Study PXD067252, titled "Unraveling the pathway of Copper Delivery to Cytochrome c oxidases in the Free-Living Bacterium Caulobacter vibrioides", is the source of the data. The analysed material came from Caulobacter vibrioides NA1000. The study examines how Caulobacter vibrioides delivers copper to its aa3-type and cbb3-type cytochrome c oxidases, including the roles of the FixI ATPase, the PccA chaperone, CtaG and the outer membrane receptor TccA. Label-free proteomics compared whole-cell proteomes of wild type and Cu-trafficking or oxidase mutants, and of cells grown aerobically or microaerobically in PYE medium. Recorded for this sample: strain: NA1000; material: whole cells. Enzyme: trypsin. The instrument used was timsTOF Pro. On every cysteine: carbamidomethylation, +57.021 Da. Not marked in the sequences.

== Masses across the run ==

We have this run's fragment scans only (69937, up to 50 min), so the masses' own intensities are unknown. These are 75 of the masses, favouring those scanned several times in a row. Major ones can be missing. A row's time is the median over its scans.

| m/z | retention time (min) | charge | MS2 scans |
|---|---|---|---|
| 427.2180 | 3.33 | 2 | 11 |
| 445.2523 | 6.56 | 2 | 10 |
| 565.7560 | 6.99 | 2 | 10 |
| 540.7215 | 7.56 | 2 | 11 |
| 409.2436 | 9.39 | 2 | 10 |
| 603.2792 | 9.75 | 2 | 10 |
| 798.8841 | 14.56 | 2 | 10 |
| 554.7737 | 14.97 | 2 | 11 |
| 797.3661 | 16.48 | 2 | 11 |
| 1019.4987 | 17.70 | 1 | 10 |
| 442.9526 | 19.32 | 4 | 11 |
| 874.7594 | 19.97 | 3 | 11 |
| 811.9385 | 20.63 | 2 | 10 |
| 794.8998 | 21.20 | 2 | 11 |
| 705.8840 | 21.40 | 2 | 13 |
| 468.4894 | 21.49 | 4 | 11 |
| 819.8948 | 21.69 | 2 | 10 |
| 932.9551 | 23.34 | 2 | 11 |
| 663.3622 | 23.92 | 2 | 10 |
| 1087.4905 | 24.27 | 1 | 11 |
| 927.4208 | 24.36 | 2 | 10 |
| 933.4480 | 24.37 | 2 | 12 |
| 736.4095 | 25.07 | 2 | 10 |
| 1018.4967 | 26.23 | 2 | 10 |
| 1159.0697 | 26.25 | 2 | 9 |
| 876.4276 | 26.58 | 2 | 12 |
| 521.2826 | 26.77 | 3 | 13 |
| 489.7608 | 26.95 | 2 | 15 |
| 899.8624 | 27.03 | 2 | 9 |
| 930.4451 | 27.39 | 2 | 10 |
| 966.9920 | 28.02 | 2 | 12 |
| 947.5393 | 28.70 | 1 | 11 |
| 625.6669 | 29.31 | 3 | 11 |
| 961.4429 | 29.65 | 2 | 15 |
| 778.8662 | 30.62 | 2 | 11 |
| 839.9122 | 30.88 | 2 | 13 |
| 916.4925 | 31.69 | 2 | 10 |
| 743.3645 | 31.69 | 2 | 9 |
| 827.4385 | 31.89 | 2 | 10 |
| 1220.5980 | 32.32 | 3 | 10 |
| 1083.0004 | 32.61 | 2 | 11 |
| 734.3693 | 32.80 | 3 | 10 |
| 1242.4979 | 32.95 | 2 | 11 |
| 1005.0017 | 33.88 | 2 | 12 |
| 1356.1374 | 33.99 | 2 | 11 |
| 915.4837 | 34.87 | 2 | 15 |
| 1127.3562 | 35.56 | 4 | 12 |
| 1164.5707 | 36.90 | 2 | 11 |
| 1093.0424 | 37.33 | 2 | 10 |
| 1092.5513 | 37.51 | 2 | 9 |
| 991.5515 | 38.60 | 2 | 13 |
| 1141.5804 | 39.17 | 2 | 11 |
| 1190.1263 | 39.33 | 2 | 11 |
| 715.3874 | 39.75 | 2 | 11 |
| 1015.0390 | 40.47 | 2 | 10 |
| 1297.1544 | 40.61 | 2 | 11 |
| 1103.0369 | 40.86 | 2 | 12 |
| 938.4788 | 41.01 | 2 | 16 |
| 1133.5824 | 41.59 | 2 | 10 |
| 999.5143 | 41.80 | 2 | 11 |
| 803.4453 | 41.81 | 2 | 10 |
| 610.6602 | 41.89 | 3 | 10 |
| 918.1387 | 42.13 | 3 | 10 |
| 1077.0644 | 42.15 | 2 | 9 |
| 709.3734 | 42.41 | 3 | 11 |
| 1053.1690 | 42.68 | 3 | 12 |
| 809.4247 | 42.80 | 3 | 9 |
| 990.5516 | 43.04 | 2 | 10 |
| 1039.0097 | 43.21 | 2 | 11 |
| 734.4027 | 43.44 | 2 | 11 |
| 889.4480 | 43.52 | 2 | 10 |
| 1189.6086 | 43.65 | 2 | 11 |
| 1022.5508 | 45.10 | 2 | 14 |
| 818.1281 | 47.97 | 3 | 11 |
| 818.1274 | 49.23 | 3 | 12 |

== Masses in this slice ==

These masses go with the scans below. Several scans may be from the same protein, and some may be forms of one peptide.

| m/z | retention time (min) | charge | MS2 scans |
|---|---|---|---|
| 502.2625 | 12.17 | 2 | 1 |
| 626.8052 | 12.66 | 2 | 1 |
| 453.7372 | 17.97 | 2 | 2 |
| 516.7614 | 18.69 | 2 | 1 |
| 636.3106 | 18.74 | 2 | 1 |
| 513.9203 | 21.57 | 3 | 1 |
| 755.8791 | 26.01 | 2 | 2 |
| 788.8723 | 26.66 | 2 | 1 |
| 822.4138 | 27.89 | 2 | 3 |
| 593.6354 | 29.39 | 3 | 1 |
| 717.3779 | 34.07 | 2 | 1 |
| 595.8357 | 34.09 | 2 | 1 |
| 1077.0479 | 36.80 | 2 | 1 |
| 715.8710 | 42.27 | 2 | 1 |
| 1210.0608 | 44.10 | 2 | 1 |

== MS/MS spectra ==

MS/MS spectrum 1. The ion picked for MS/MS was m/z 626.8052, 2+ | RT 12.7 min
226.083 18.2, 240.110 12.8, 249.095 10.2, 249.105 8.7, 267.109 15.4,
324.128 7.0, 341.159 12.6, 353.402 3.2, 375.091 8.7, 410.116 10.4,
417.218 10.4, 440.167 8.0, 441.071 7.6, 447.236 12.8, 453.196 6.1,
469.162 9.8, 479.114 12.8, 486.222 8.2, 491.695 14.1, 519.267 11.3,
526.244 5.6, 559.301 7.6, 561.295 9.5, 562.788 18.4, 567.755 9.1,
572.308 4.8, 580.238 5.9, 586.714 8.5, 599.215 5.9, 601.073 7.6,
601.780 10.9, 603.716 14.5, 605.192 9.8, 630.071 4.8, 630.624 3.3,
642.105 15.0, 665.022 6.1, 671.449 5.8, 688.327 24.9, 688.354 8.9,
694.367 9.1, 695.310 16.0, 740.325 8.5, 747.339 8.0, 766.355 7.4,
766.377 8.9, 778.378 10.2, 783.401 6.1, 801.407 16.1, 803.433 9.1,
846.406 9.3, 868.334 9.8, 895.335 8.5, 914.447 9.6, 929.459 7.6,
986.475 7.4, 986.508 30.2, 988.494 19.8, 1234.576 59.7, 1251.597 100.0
Top hit: EHGQLEAANQR (99%)
Source protein: histidine kinase (CCNA_02978, A0A0H3CC03)
Identified fragments: b2-H2O at 249.095, b2 at 267.109, b3 at 324.128, y3 at 417.218, y5 at 559.301, y6 at 688.327, b7-H2O at 747.339, y7-H2O at 783.401, y7 at 801.407, y8 at 929.459, y9 at 986.508

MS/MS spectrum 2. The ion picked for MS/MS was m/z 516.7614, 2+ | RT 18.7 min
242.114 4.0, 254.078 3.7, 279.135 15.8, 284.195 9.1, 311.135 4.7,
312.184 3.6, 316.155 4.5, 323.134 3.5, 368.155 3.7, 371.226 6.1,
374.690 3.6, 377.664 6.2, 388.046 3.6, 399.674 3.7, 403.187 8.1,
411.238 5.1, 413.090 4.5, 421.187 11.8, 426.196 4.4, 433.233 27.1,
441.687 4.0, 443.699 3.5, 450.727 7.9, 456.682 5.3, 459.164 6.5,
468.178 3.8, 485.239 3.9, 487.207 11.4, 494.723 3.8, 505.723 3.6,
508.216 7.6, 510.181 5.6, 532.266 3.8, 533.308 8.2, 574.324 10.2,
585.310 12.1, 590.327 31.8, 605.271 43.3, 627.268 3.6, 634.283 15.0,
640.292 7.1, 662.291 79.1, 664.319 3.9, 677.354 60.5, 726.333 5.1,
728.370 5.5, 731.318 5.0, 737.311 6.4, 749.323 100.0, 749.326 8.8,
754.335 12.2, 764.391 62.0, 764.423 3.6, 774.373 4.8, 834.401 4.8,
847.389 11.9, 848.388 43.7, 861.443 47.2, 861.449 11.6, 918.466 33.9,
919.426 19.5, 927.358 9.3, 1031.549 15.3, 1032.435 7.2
Top hit: LAVSGPSGCGK (99%)
Source protein: ABC transporter, ATP-binding protein cydC (cydC, A0A0H3C4M4)
Identified fragments: internal SGP at 242.114, b3 at 284.195, y7-NH3 2+ at 323.134, b4 at 371.226, y4 at 421.187, internal PSGCG at 459.164, y5 at 508.216, y6 at 605.271, y7 at 662.291, y8-H2O at 731.318, y8 at 749.326, y9 at 848.388, y10 at 919.426
Probably mixed in: IGPSSGVSATR (2+), giving y6 at 590.327, y7 at 677.354, y8 at 764.391, y9 at 861.443

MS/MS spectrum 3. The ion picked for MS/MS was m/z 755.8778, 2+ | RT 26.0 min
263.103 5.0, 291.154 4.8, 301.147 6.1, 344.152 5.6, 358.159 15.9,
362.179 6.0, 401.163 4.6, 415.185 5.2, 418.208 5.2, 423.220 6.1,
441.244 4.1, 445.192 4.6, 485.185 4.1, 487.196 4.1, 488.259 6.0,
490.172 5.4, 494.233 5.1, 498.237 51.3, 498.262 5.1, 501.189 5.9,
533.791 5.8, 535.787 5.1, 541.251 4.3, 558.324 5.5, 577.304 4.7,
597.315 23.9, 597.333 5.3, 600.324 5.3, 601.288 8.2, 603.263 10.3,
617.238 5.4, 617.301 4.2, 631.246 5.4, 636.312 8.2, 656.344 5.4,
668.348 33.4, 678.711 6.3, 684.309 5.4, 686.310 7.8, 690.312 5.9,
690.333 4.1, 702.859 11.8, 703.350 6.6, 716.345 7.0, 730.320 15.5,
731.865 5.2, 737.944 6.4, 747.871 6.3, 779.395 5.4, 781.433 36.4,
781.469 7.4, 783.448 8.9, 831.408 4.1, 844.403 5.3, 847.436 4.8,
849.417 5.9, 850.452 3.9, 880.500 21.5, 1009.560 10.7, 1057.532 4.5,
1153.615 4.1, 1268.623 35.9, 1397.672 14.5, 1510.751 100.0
Top hit: IEDSGEVLAVHADR (99%)
Source protein: histidine kinase (CCNA_02978, A0A0H3CC03)
Identified fragments: y3-NH3 at 344.152, b3 at 358.159, b4 at 445.192, y4 at 498.237, y10 2+ at 533.791, y11 2+ at 577.304, y5 at 597.315, a6 at 603.263, b6 at 631.246, y6 at 668.348, y13-H2O 2+ at 690.333, b7 at 730.320, y7 at 781.433, y8 at 880.500, y9 at 1009.560, y11 at 1153.615, y12 at 1268.623, y13 at 1397.672, precursor at 1510.751

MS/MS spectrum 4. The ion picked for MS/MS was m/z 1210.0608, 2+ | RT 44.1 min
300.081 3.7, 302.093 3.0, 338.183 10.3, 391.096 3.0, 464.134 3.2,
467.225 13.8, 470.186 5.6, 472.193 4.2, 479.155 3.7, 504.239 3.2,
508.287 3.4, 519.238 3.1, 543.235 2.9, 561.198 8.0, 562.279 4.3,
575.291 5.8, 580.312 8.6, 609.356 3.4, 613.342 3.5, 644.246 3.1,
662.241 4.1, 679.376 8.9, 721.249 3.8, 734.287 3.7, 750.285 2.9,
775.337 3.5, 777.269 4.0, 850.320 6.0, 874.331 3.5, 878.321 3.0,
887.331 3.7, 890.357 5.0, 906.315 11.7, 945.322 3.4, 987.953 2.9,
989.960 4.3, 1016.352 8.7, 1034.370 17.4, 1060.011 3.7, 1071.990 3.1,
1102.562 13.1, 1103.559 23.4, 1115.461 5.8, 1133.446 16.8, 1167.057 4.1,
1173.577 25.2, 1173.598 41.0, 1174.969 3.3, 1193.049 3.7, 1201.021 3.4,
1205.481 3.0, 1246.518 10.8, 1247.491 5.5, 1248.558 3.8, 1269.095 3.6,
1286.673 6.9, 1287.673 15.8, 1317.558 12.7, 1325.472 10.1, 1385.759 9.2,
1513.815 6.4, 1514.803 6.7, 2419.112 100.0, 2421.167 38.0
Top hit: ADDCVTDEGAVIAPYYVLEYR (99%)
Source protein: Phosphohydrolase, MutT/nudix family protein (CCNA_03765, A0A0H3CE93)
Identified fragments: b3 at 302.093, y2 at 338.183, y3 at 467.225, b5 at 561.198, y4 at 580.312, b6-H2O at 644.246, b6 at 662.241, y5 at 679.376, b7 at 777.269, a8 at 878.321, b8 at 906.315, b9-H2O at 945.322, b10-H2O at 1016.352, b10 at 1034.370, y8 at 1102.562, b11 at 1133.446, y9 at 1173.598, b12 at 1246.518, y10 at 1286.673, b13 at 1317.558, y11 at 1385.759, y13 at 1513.815, precursor at 2419.112

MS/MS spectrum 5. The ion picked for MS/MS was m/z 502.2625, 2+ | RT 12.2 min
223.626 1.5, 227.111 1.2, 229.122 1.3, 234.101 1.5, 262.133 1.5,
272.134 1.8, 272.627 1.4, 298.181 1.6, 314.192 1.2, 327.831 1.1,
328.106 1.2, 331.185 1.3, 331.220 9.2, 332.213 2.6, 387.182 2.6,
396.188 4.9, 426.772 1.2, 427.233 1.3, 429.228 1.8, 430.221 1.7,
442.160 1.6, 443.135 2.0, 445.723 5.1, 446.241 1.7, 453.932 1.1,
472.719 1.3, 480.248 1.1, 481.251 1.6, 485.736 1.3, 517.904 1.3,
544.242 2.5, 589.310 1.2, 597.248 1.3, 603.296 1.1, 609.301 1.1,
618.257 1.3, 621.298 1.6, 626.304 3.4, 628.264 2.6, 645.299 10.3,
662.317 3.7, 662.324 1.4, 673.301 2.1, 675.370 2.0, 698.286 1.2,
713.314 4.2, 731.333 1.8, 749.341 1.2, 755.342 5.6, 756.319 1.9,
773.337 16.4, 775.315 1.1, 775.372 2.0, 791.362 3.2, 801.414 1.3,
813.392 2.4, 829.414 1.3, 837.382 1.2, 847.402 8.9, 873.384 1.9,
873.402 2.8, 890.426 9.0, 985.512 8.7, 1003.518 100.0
Top hit: LVETDDRR (99%)
Source protein: Magnesium and cobalt efflux protein corB (CCNA_03112, A0A0H3CDZ1)
Identified fragments: y4-H2O 2+ at 272.134, y4-NH3 2+ at 272.627, y2-NH3 at 314.192, y2 at 331.220, y6-H2O 2+ at 387.182, y6 2+ at 396.188, y3-NH3 at 429.228, y7 2+ at 445.723, y3 at 446.241, y4-NH3 at 544.242, y5-NH3 at 645.299, y5 at 662.324, b6 at 673.301, y6 at 791.362, a7 at 801.414, b7 at 829.414, y7-NH3 at 873.402, y7 at 890.426, precursor at 1003.518

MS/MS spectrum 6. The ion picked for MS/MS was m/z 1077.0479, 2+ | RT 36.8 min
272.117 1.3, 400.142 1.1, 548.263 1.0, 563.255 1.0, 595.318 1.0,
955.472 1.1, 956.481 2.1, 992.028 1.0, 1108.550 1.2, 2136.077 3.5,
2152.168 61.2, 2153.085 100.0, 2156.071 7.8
Top hit: LKGQGEAAAEASQAVFDAYVK (60%)
Source protein: Ubiquinol-cytochrome C reductase chaperone (CCNA_01429, A0A0H3C9C4), if the peptide is right
Identified fragments: y5 at 595.318, b10 at 955.472, precursor at 2153.085

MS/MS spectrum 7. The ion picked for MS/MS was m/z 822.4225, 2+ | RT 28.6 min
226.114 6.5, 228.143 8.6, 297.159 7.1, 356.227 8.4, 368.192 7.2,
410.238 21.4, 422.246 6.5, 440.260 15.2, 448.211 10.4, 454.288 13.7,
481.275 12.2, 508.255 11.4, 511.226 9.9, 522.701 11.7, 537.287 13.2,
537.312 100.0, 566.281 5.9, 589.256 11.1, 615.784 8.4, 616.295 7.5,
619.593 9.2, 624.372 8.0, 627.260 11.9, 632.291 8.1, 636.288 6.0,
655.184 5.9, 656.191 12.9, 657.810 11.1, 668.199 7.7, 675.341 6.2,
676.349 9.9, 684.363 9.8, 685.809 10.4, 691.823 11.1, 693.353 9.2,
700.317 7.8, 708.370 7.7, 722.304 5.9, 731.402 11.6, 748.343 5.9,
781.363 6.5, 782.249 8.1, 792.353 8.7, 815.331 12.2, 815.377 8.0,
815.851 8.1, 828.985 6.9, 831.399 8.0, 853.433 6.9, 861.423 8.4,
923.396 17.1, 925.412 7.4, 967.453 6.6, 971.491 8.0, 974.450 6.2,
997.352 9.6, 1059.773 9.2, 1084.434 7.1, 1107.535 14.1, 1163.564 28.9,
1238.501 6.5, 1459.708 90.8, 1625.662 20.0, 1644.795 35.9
Top hit: ALPAGAPVDAEDPPPAR (90%)
Source protein: ABC transporter ATP-binding protein (CCNA_01985, A0A0H3CAU5)
Identified fragments: y2-H2O at 228.143, b5 at 410.238, y4-H2O at 422.246, y4 at 440.260, b6 at 481.275, y5 at 537.312, internal PVDAED at 627.260, y9 at 967.453, b12 at 1107.535, y11 at 1163.564, y15 at 1459.708

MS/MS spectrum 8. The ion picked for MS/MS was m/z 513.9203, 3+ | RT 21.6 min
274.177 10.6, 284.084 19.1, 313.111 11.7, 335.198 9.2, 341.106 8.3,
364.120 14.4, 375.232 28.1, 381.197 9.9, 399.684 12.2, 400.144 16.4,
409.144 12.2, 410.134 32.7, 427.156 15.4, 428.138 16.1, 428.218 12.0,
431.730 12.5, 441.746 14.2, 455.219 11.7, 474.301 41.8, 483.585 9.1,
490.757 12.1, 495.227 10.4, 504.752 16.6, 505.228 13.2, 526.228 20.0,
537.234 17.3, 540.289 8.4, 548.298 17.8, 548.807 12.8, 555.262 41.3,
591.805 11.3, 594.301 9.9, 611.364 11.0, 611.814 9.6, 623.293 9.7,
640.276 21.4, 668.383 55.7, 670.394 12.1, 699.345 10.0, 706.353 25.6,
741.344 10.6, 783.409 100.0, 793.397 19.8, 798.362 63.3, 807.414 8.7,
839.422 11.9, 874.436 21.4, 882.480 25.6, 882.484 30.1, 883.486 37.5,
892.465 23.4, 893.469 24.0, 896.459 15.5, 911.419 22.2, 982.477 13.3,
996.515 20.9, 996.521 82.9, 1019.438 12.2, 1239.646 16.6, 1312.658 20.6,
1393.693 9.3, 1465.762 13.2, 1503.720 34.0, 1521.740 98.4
Top hit: QGDGSVNVDGHVTVR (99%)
Source protein: Magnesium and cobalt efflux protein corB (CCNA_03112, A0A0H3CDZ1)
Identified fragments: b3-NH3 at 284.084, b4-NH3 at 341.106, y3 at 375.232, b5-H2O at 427.156, b5-NH3 at 428.138, y8 2+ at 441.746, y4 at 474.301, b6-H2O at 526.228, y10 2+ at 548.298, y11 2+ at 591.805, y5 at 611.364, y12-NH3 2+ at 611.814, b7-H2O at 640.276, y6 at 668.383, y14 2+ at 706.353, y7 at 783.409, y8 at 882.480, y9 at 996.521, y12 at 1239.646, y14-H2O at 1393.693

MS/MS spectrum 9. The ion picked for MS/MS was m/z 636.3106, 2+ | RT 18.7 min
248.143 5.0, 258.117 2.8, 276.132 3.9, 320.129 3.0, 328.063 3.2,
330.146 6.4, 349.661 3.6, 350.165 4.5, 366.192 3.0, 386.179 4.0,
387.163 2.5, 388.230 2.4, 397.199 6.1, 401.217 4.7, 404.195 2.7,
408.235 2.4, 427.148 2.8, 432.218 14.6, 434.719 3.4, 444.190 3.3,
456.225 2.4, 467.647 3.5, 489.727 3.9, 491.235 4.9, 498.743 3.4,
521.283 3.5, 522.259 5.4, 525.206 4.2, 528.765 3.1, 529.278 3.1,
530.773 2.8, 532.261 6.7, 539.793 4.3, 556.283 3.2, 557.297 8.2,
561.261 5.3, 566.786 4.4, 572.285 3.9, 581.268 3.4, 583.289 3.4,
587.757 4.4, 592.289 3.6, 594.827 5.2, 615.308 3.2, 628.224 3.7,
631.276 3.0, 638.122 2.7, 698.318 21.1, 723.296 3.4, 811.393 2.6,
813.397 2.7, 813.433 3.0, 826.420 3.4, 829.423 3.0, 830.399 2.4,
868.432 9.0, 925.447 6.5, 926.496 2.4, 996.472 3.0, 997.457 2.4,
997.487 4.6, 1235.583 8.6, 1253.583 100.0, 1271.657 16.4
Top hit: QFAGGIHEAGER (99%)
Source protein: histidine kinase (CCNA_02978, A0A0H3CC03)
Identified fragments: a2 at 248.143, b2 at 276.132, b3-NH3 at 330.146, y6 2+ at 349.661, b4-H2O at 386.179, b4-NH3 at 387.163, y7-H2O 2+ at 397.199, b4 at 404.195, y4 at 432.218, y8 2+ at 434.719, b5-NH3 at 444.190, b9 2+ at 456.225, y10 2+ at 498.743, b6-H2O at 556.283, y5 at 561.261, y11 2+ at 572.285, y6 at 698.318, y7 at 811.393, y8 at 868.432, y9 at 925.447, y10 at 996.472

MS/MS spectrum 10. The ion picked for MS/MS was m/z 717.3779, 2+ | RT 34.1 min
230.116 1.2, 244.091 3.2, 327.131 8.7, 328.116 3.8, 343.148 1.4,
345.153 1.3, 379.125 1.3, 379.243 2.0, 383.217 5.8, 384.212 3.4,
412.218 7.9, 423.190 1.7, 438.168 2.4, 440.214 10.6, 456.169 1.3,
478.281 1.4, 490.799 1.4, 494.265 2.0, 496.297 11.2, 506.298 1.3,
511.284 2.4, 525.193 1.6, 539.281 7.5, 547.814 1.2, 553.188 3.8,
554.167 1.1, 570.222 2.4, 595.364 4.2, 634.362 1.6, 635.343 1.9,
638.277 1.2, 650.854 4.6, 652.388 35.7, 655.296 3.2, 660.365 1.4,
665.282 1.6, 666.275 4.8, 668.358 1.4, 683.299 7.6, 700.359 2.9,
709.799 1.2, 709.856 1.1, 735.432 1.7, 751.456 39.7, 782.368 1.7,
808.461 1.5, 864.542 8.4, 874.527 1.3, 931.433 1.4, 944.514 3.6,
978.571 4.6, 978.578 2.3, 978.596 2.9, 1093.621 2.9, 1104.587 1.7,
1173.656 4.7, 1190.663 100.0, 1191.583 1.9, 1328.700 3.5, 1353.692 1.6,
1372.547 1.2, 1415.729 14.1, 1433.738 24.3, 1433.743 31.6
Top hit: DQPDNIVGVLHAR (99%)
Source protein: Magnesium and cobalt efflux protein corB (CCNA_03112, A0A0H3CDZ1)
Identified fragments: b2 at 244.091, internal PDN at 327.131, y3 at 383.217, b4-H2O at 438.168, internal PDNI at 440.214, b4 at 456.169, y4 at 496.297, internal PDNIV at 539.281, b5-NH3 at 553.188, b5 at 570.222, y5 at 595.364, y12-H2O 2+ at 650.854, y6 at 652.388, b6-H2O at 665.282, b6-NH3 at 666.275, b6 at 683.299, y7 at 751.456, b7 at 782.368, y8 at 864.542, y9 at 978.578, y10 at 1093.621, y11-NH3 at 1173.656, y11 at 1190.663, precursor at 1433.743

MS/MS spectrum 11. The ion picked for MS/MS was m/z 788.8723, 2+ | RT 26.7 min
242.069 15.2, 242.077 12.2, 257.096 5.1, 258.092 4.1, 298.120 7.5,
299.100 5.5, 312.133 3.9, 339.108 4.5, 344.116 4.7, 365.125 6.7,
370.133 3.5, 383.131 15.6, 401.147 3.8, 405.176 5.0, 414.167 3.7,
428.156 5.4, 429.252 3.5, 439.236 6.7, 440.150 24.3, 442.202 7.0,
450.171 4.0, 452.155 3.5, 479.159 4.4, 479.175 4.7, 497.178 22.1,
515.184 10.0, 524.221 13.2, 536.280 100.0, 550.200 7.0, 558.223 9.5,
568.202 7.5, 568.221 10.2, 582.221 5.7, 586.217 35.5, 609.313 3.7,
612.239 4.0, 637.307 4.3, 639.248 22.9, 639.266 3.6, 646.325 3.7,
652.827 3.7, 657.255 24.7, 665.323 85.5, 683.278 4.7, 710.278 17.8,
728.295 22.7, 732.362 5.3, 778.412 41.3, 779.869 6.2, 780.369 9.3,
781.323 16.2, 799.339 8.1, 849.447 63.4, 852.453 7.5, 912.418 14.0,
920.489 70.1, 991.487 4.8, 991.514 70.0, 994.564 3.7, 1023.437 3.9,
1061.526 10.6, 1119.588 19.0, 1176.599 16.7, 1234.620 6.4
Top hit: DGGGGGGGAAAAIEPTYR (99%)
Source protein: ABC transporter ATP-binding protein (CCNA_01985, A0A0H3CAU5)
Identified fragments: b5 at 344.116, b6-H2O at 383.131, b6 at 401.147, y3 at 439.236, b7-H2O at 440.150, b8-H2O at 497.178, b8 at 515.184, y4 at 536.280, a9 at 558.223, b9-H2O at 568.202, b9 at 586.217, y14-NH3 2+ at 637.307, b10-H2O at 639.248, b10 at 657.255, y5 at 665.323, b11-H2O at 710.278, b11 at 728.295, y6 at 778.412, precursor-H2O 2+ at 779.869, precursor-NH3 2+ at 780.369, b12-H2O at 781.323, b12 at 799.339, y7 at 849.447, b13 at 912.418, y8 at 920.489, y9 at 991.514, b14-H2O at 1023.437, y11 at 1119.588, y12 at 1176.599

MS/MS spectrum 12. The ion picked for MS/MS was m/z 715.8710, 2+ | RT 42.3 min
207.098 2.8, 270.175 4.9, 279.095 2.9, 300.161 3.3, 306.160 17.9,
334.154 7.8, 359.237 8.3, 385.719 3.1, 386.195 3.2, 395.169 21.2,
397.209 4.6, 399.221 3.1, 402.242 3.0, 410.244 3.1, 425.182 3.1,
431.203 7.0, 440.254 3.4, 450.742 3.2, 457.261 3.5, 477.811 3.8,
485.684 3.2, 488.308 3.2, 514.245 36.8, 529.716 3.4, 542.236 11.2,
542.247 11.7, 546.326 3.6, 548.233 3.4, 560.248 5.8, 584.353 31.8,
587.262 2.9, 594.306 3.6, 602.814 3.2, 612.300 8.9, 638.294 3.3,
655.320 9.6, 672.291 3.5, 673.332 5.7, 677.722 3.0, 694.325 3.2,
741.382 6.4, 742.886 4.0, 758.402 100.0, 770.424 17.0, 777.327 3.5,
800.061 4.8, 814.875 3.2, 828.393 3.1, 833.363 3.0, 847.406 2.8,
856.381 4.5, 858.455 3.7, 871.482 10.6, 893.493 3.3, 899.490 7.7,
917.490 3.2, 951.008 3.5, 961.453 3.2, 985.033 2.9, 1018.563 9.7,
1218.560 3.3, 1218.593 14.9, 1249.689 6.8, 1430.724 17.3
Top hit: EPWFIPDATNLK (90%)
Source protein: Magnesium and cobalt efflux protein corB (CCNA_03112, A0A0H3CDZ1)
Identified fragments: b3-H2O at 395.169, internal IPDA at 397.209, internal PWF at 431.203, b4-H2O at 542.236, y5 at 546.326, b4 at 560.248, y10-NH3 2+ at 594.306, y10 2+ at 602.814, internal PDATNL at 612.300, b5-H2O at 655.320, b5 at 673.332, y7-NH3 at 741.382, y7 at 758.402, y8 at 871.482, y9 at 1018.563, precursor at 1430.724

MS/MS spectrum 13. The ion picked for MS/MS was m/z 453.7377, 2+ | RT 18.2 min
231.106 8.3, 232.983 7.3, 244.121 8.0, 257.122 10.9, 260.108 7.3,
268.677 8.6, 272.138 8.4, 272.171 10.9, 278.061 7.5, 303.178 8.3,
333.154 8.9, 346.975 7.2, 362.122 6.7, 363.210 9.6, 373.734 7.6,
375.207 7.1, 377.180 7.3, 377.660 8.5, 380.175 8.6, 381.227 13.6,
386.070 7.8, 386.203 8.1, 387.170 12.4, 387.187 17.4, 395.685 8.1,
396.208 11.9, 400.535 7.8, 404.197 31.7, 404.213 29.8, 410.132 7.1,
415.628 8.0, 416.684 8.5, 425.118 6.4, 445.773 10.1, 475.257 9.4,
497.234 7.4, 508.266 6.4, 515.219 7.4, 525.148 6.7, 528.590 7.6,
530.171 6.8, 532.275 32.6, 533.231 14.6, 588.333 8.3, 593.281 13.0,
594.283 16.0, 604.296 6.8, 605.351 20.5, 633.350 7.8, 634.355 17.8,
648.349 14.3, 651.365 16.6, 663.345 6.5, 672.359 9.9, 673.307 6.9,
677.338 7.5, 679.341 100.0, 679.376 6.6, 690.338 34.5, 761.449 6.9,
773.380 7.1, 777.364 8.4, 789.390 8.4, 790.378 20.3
Top hit: VQFGAQEK (99%)
Source protein: ABC transporter, ATP-binding protein cydC (cydC, A0A0H3C4M4)
Identified fragments: internal QFG at 333.154, b3 at 375.207, y3-H2O at 386.203, y3-NH3 at 387.187, y7-NH3 2+ at 395.685, y7 2+ at 404.197, y3 at 404.213, y4 at 475.257, y5 at 532.275, y6 at 679.341, y7-H2O at 789.390, y7-NH3 at 790.378

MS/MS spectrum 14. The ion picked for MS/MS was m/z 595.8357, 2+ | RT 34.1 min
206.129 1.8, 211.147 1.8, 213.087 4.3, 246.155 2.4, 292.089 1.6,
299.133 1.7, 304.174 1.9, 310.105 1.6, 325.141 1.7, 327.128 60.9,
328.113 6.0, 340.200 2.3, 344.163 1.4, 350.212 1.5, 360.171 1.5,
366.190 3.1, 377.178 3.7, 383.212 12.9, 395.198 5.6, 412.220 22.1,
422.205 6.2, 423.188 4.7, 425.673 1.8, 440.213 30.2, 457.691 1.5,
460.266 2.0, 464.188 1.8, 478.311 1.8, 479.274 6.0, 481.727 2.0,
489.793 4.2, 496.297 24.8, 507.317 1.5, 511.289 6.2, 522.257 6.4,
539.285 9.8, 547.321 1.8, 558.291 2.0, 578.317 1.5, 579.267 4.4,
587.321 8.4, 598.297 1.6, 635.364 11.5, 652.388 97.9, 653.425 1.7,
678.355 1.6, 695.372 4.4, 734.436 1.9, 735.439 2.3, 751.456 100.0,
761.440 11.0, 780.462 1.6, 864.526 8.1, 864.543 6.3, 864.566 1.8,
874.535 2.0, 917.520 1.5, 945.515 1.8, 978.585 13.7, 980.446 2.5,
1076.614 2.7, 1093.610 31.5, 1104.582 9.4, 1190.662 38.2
Compared with scan 10, this peptide measures about 243.08 Da lighter. Recurring here: that scan's y3, y4, y6, y7, y8, y9 and y10. Shifted by that mass: scan 10's b4 to 213.087 (b2 here), b6 to 440.213 (b4 here), b7 to 539.285 (b5 here).
Top hit: PDNIVGVLHAR (99%)
Source protein: Magnesium and cobalt efflux protein corB (CCNA_03112, A0A0H3CDZ1)
Identified fragments: b2 at 213.087, y2 at 246.155, a3 at 299.133, b3-NH3 at 310.105, b3 at 327.128, y3-NH3 at 366.190, y3 at 383.212, a4 at 412.220, b4-H2O at 422.205, b4-NH3 at 423.188, b4 at 440.213, y4-NH3 at 479.274, y9 2+ at 489.793, y4 at 496.297, a5 at 511.289, b5-NH3 at 522.257, b5 at 539.285, precursor-NH3 2+ at 587.321, y6-NH3 at 635.364, y6 at 652.388, b7 at 695.372, y7-NH3 at 734.436, y7 at 751.456, y8 at 864.543, a9 at 917.520, b9 at 945.515, y9 at 978.585, y10 at 1093.610, precursor at 1190.662

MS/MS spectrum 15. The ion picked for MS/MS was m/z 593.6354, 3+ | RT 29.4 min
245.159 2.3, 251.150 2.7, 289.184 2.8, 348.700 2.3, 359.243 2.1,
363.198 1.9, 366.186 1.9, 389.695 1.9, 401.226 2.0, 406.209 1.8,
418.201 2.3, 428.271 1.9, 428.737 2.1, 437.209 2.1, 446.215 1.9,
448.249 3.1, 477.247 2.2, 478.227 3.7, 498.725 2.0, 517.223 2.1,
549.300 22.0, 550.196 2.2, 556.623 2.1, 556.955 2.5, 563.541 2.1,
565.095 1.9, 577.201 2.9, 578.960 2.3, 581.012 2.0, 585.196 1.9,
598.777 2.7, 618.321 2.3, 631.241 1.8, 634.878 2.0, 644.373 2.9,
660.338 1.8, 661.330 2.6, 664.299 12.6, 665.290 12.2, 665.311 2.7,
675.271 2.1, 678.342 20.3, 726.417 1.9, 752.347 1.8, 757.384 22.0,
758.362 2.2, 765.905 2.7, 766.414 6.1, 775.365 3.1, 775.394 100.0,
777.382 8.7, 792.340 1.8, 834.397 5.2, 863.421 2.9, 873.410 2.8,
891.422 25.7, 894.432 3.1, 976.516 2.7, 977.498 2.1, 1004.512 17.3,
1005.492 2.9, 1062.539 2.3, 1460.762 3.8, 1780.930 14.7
Top hit: KAYDDAIGGLPETTATR (99%)
Source protein: Ubiquinol-cytochrome C reductase chaperone (CCNA_01429, A0A0H3C9C4)
Identified fragments: b3 at 363.198, b9-H2O 2+ at 437.209, b9 2+ at 446.215, y4 at 448.249, b4 at 478.227, y5 at 549.300, y6-H2O at 660.338, b6 at 664.299, y6 at 678.342, y7-H2O at 757.384, y7-NH3 at 758.362, y7 at 775.394, b7 at 777.382, b8 at 834.397, a9 at 863.421, b9-H2O at 873.410, b9 at 891.422, a10 at 976.516, b10 at 1004.512

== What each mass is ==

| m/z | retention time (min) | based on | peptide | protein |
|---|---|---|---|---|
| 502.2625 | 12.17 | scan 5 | LVETDDRR | Magnesium and cobalt efflux protein corB (A0A0H3CDZ1) |
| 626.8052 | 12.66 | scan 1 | EHGQLEAANQR | histidine kinase (A0A0H3CC03) |
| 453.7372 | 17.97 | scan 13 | VQFGAQEK | cydC |
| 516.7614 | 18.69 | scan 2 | LAVSGPSGCGK | cydC |
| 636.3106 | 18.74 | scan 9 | QFAGGIHEAGER | histidine kinase (A0A0H3CC03) |
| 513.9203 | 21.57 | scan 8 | QGDGSVNVDGHVTVR | Magnesium and cobalt efflux protein corB (A0A0H3CDZ1) |
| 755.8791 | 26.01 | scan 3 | IEDSGEVLAVHADR | histidine kinase (A0A0H3CC03) |
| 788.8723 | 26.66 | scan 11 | DGGGGGGGAAAAIEPTYR | ABC transporter ATP-binding protein (A0A0H3CAU5) |
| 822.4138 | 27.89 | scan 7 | ALPAGAPVDAEDPPPAR | ABC transporter ATP-binding protein (A0A0H3CAU5) |
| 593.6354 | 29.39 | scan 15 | KAYDDAIGGLPETTATR | Ubiquinol-cytochrome C reductase chaperone (A0A0H3C9C4) |
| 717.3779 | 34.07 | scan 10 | DQPDNIVGVLHAR | Magnesium and cobalt efflux protein corB (A0A0H3CDZ1) |
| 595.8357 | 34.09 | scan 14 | PDNIVGVLHAR | Magnesium and cobalt efflux protein corB (A0A0H3CDZ1) |
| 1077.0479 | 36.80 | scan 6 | LKGQGEAAAEASQAVFDAYVK (uncertain) | Ubiquinol-cytochrome C reductase chaperone (A0A0H3C9C4), if the peptide is right |
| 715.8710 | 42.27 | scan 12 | EPWFIPDATNLK | Magnesium and cobalt efflux protein corB (A0A0H3CDZ1) |
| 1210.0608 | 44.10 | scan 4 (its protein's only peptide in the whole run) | ADDCVTDEGAVIAPYYVLEYR | Phosphohydrolase, MutT/nudix family protein (A0A0H3CE93) (rests on one peptide) |

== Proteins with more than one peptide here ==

- Scans 1, 3 and 9: 3 peptides of histidine kinase (CCNA_02978, A0A0H3CC03). These scans cover residues 206-216, 289-300 and 351-364 of its 492 residues.
- Scans 2 and 13: 2 peptides of ABC transporter, ATP-binding protein cydC (cydC, A0A0H3C4M4). These scans cover residues 349-359 and 512-519 of its 532 residues.
- Scans 5, 8, 10, 12 and 14: 5 peptides of Magnesium and cobalt efflux protein corB (CCNA_03112, A0A0H3CDZ1). These scans cover residues 186-193, 245-257, 281-292 and 346-360 of its 428 residues.
- Scans 7 and 11: 2 peptides of ABC transporter ATP-binding protein (CCNA_01985, A0A0H3CAU5). These scans cover residues 292-308 and 490-507 of its 589 residues.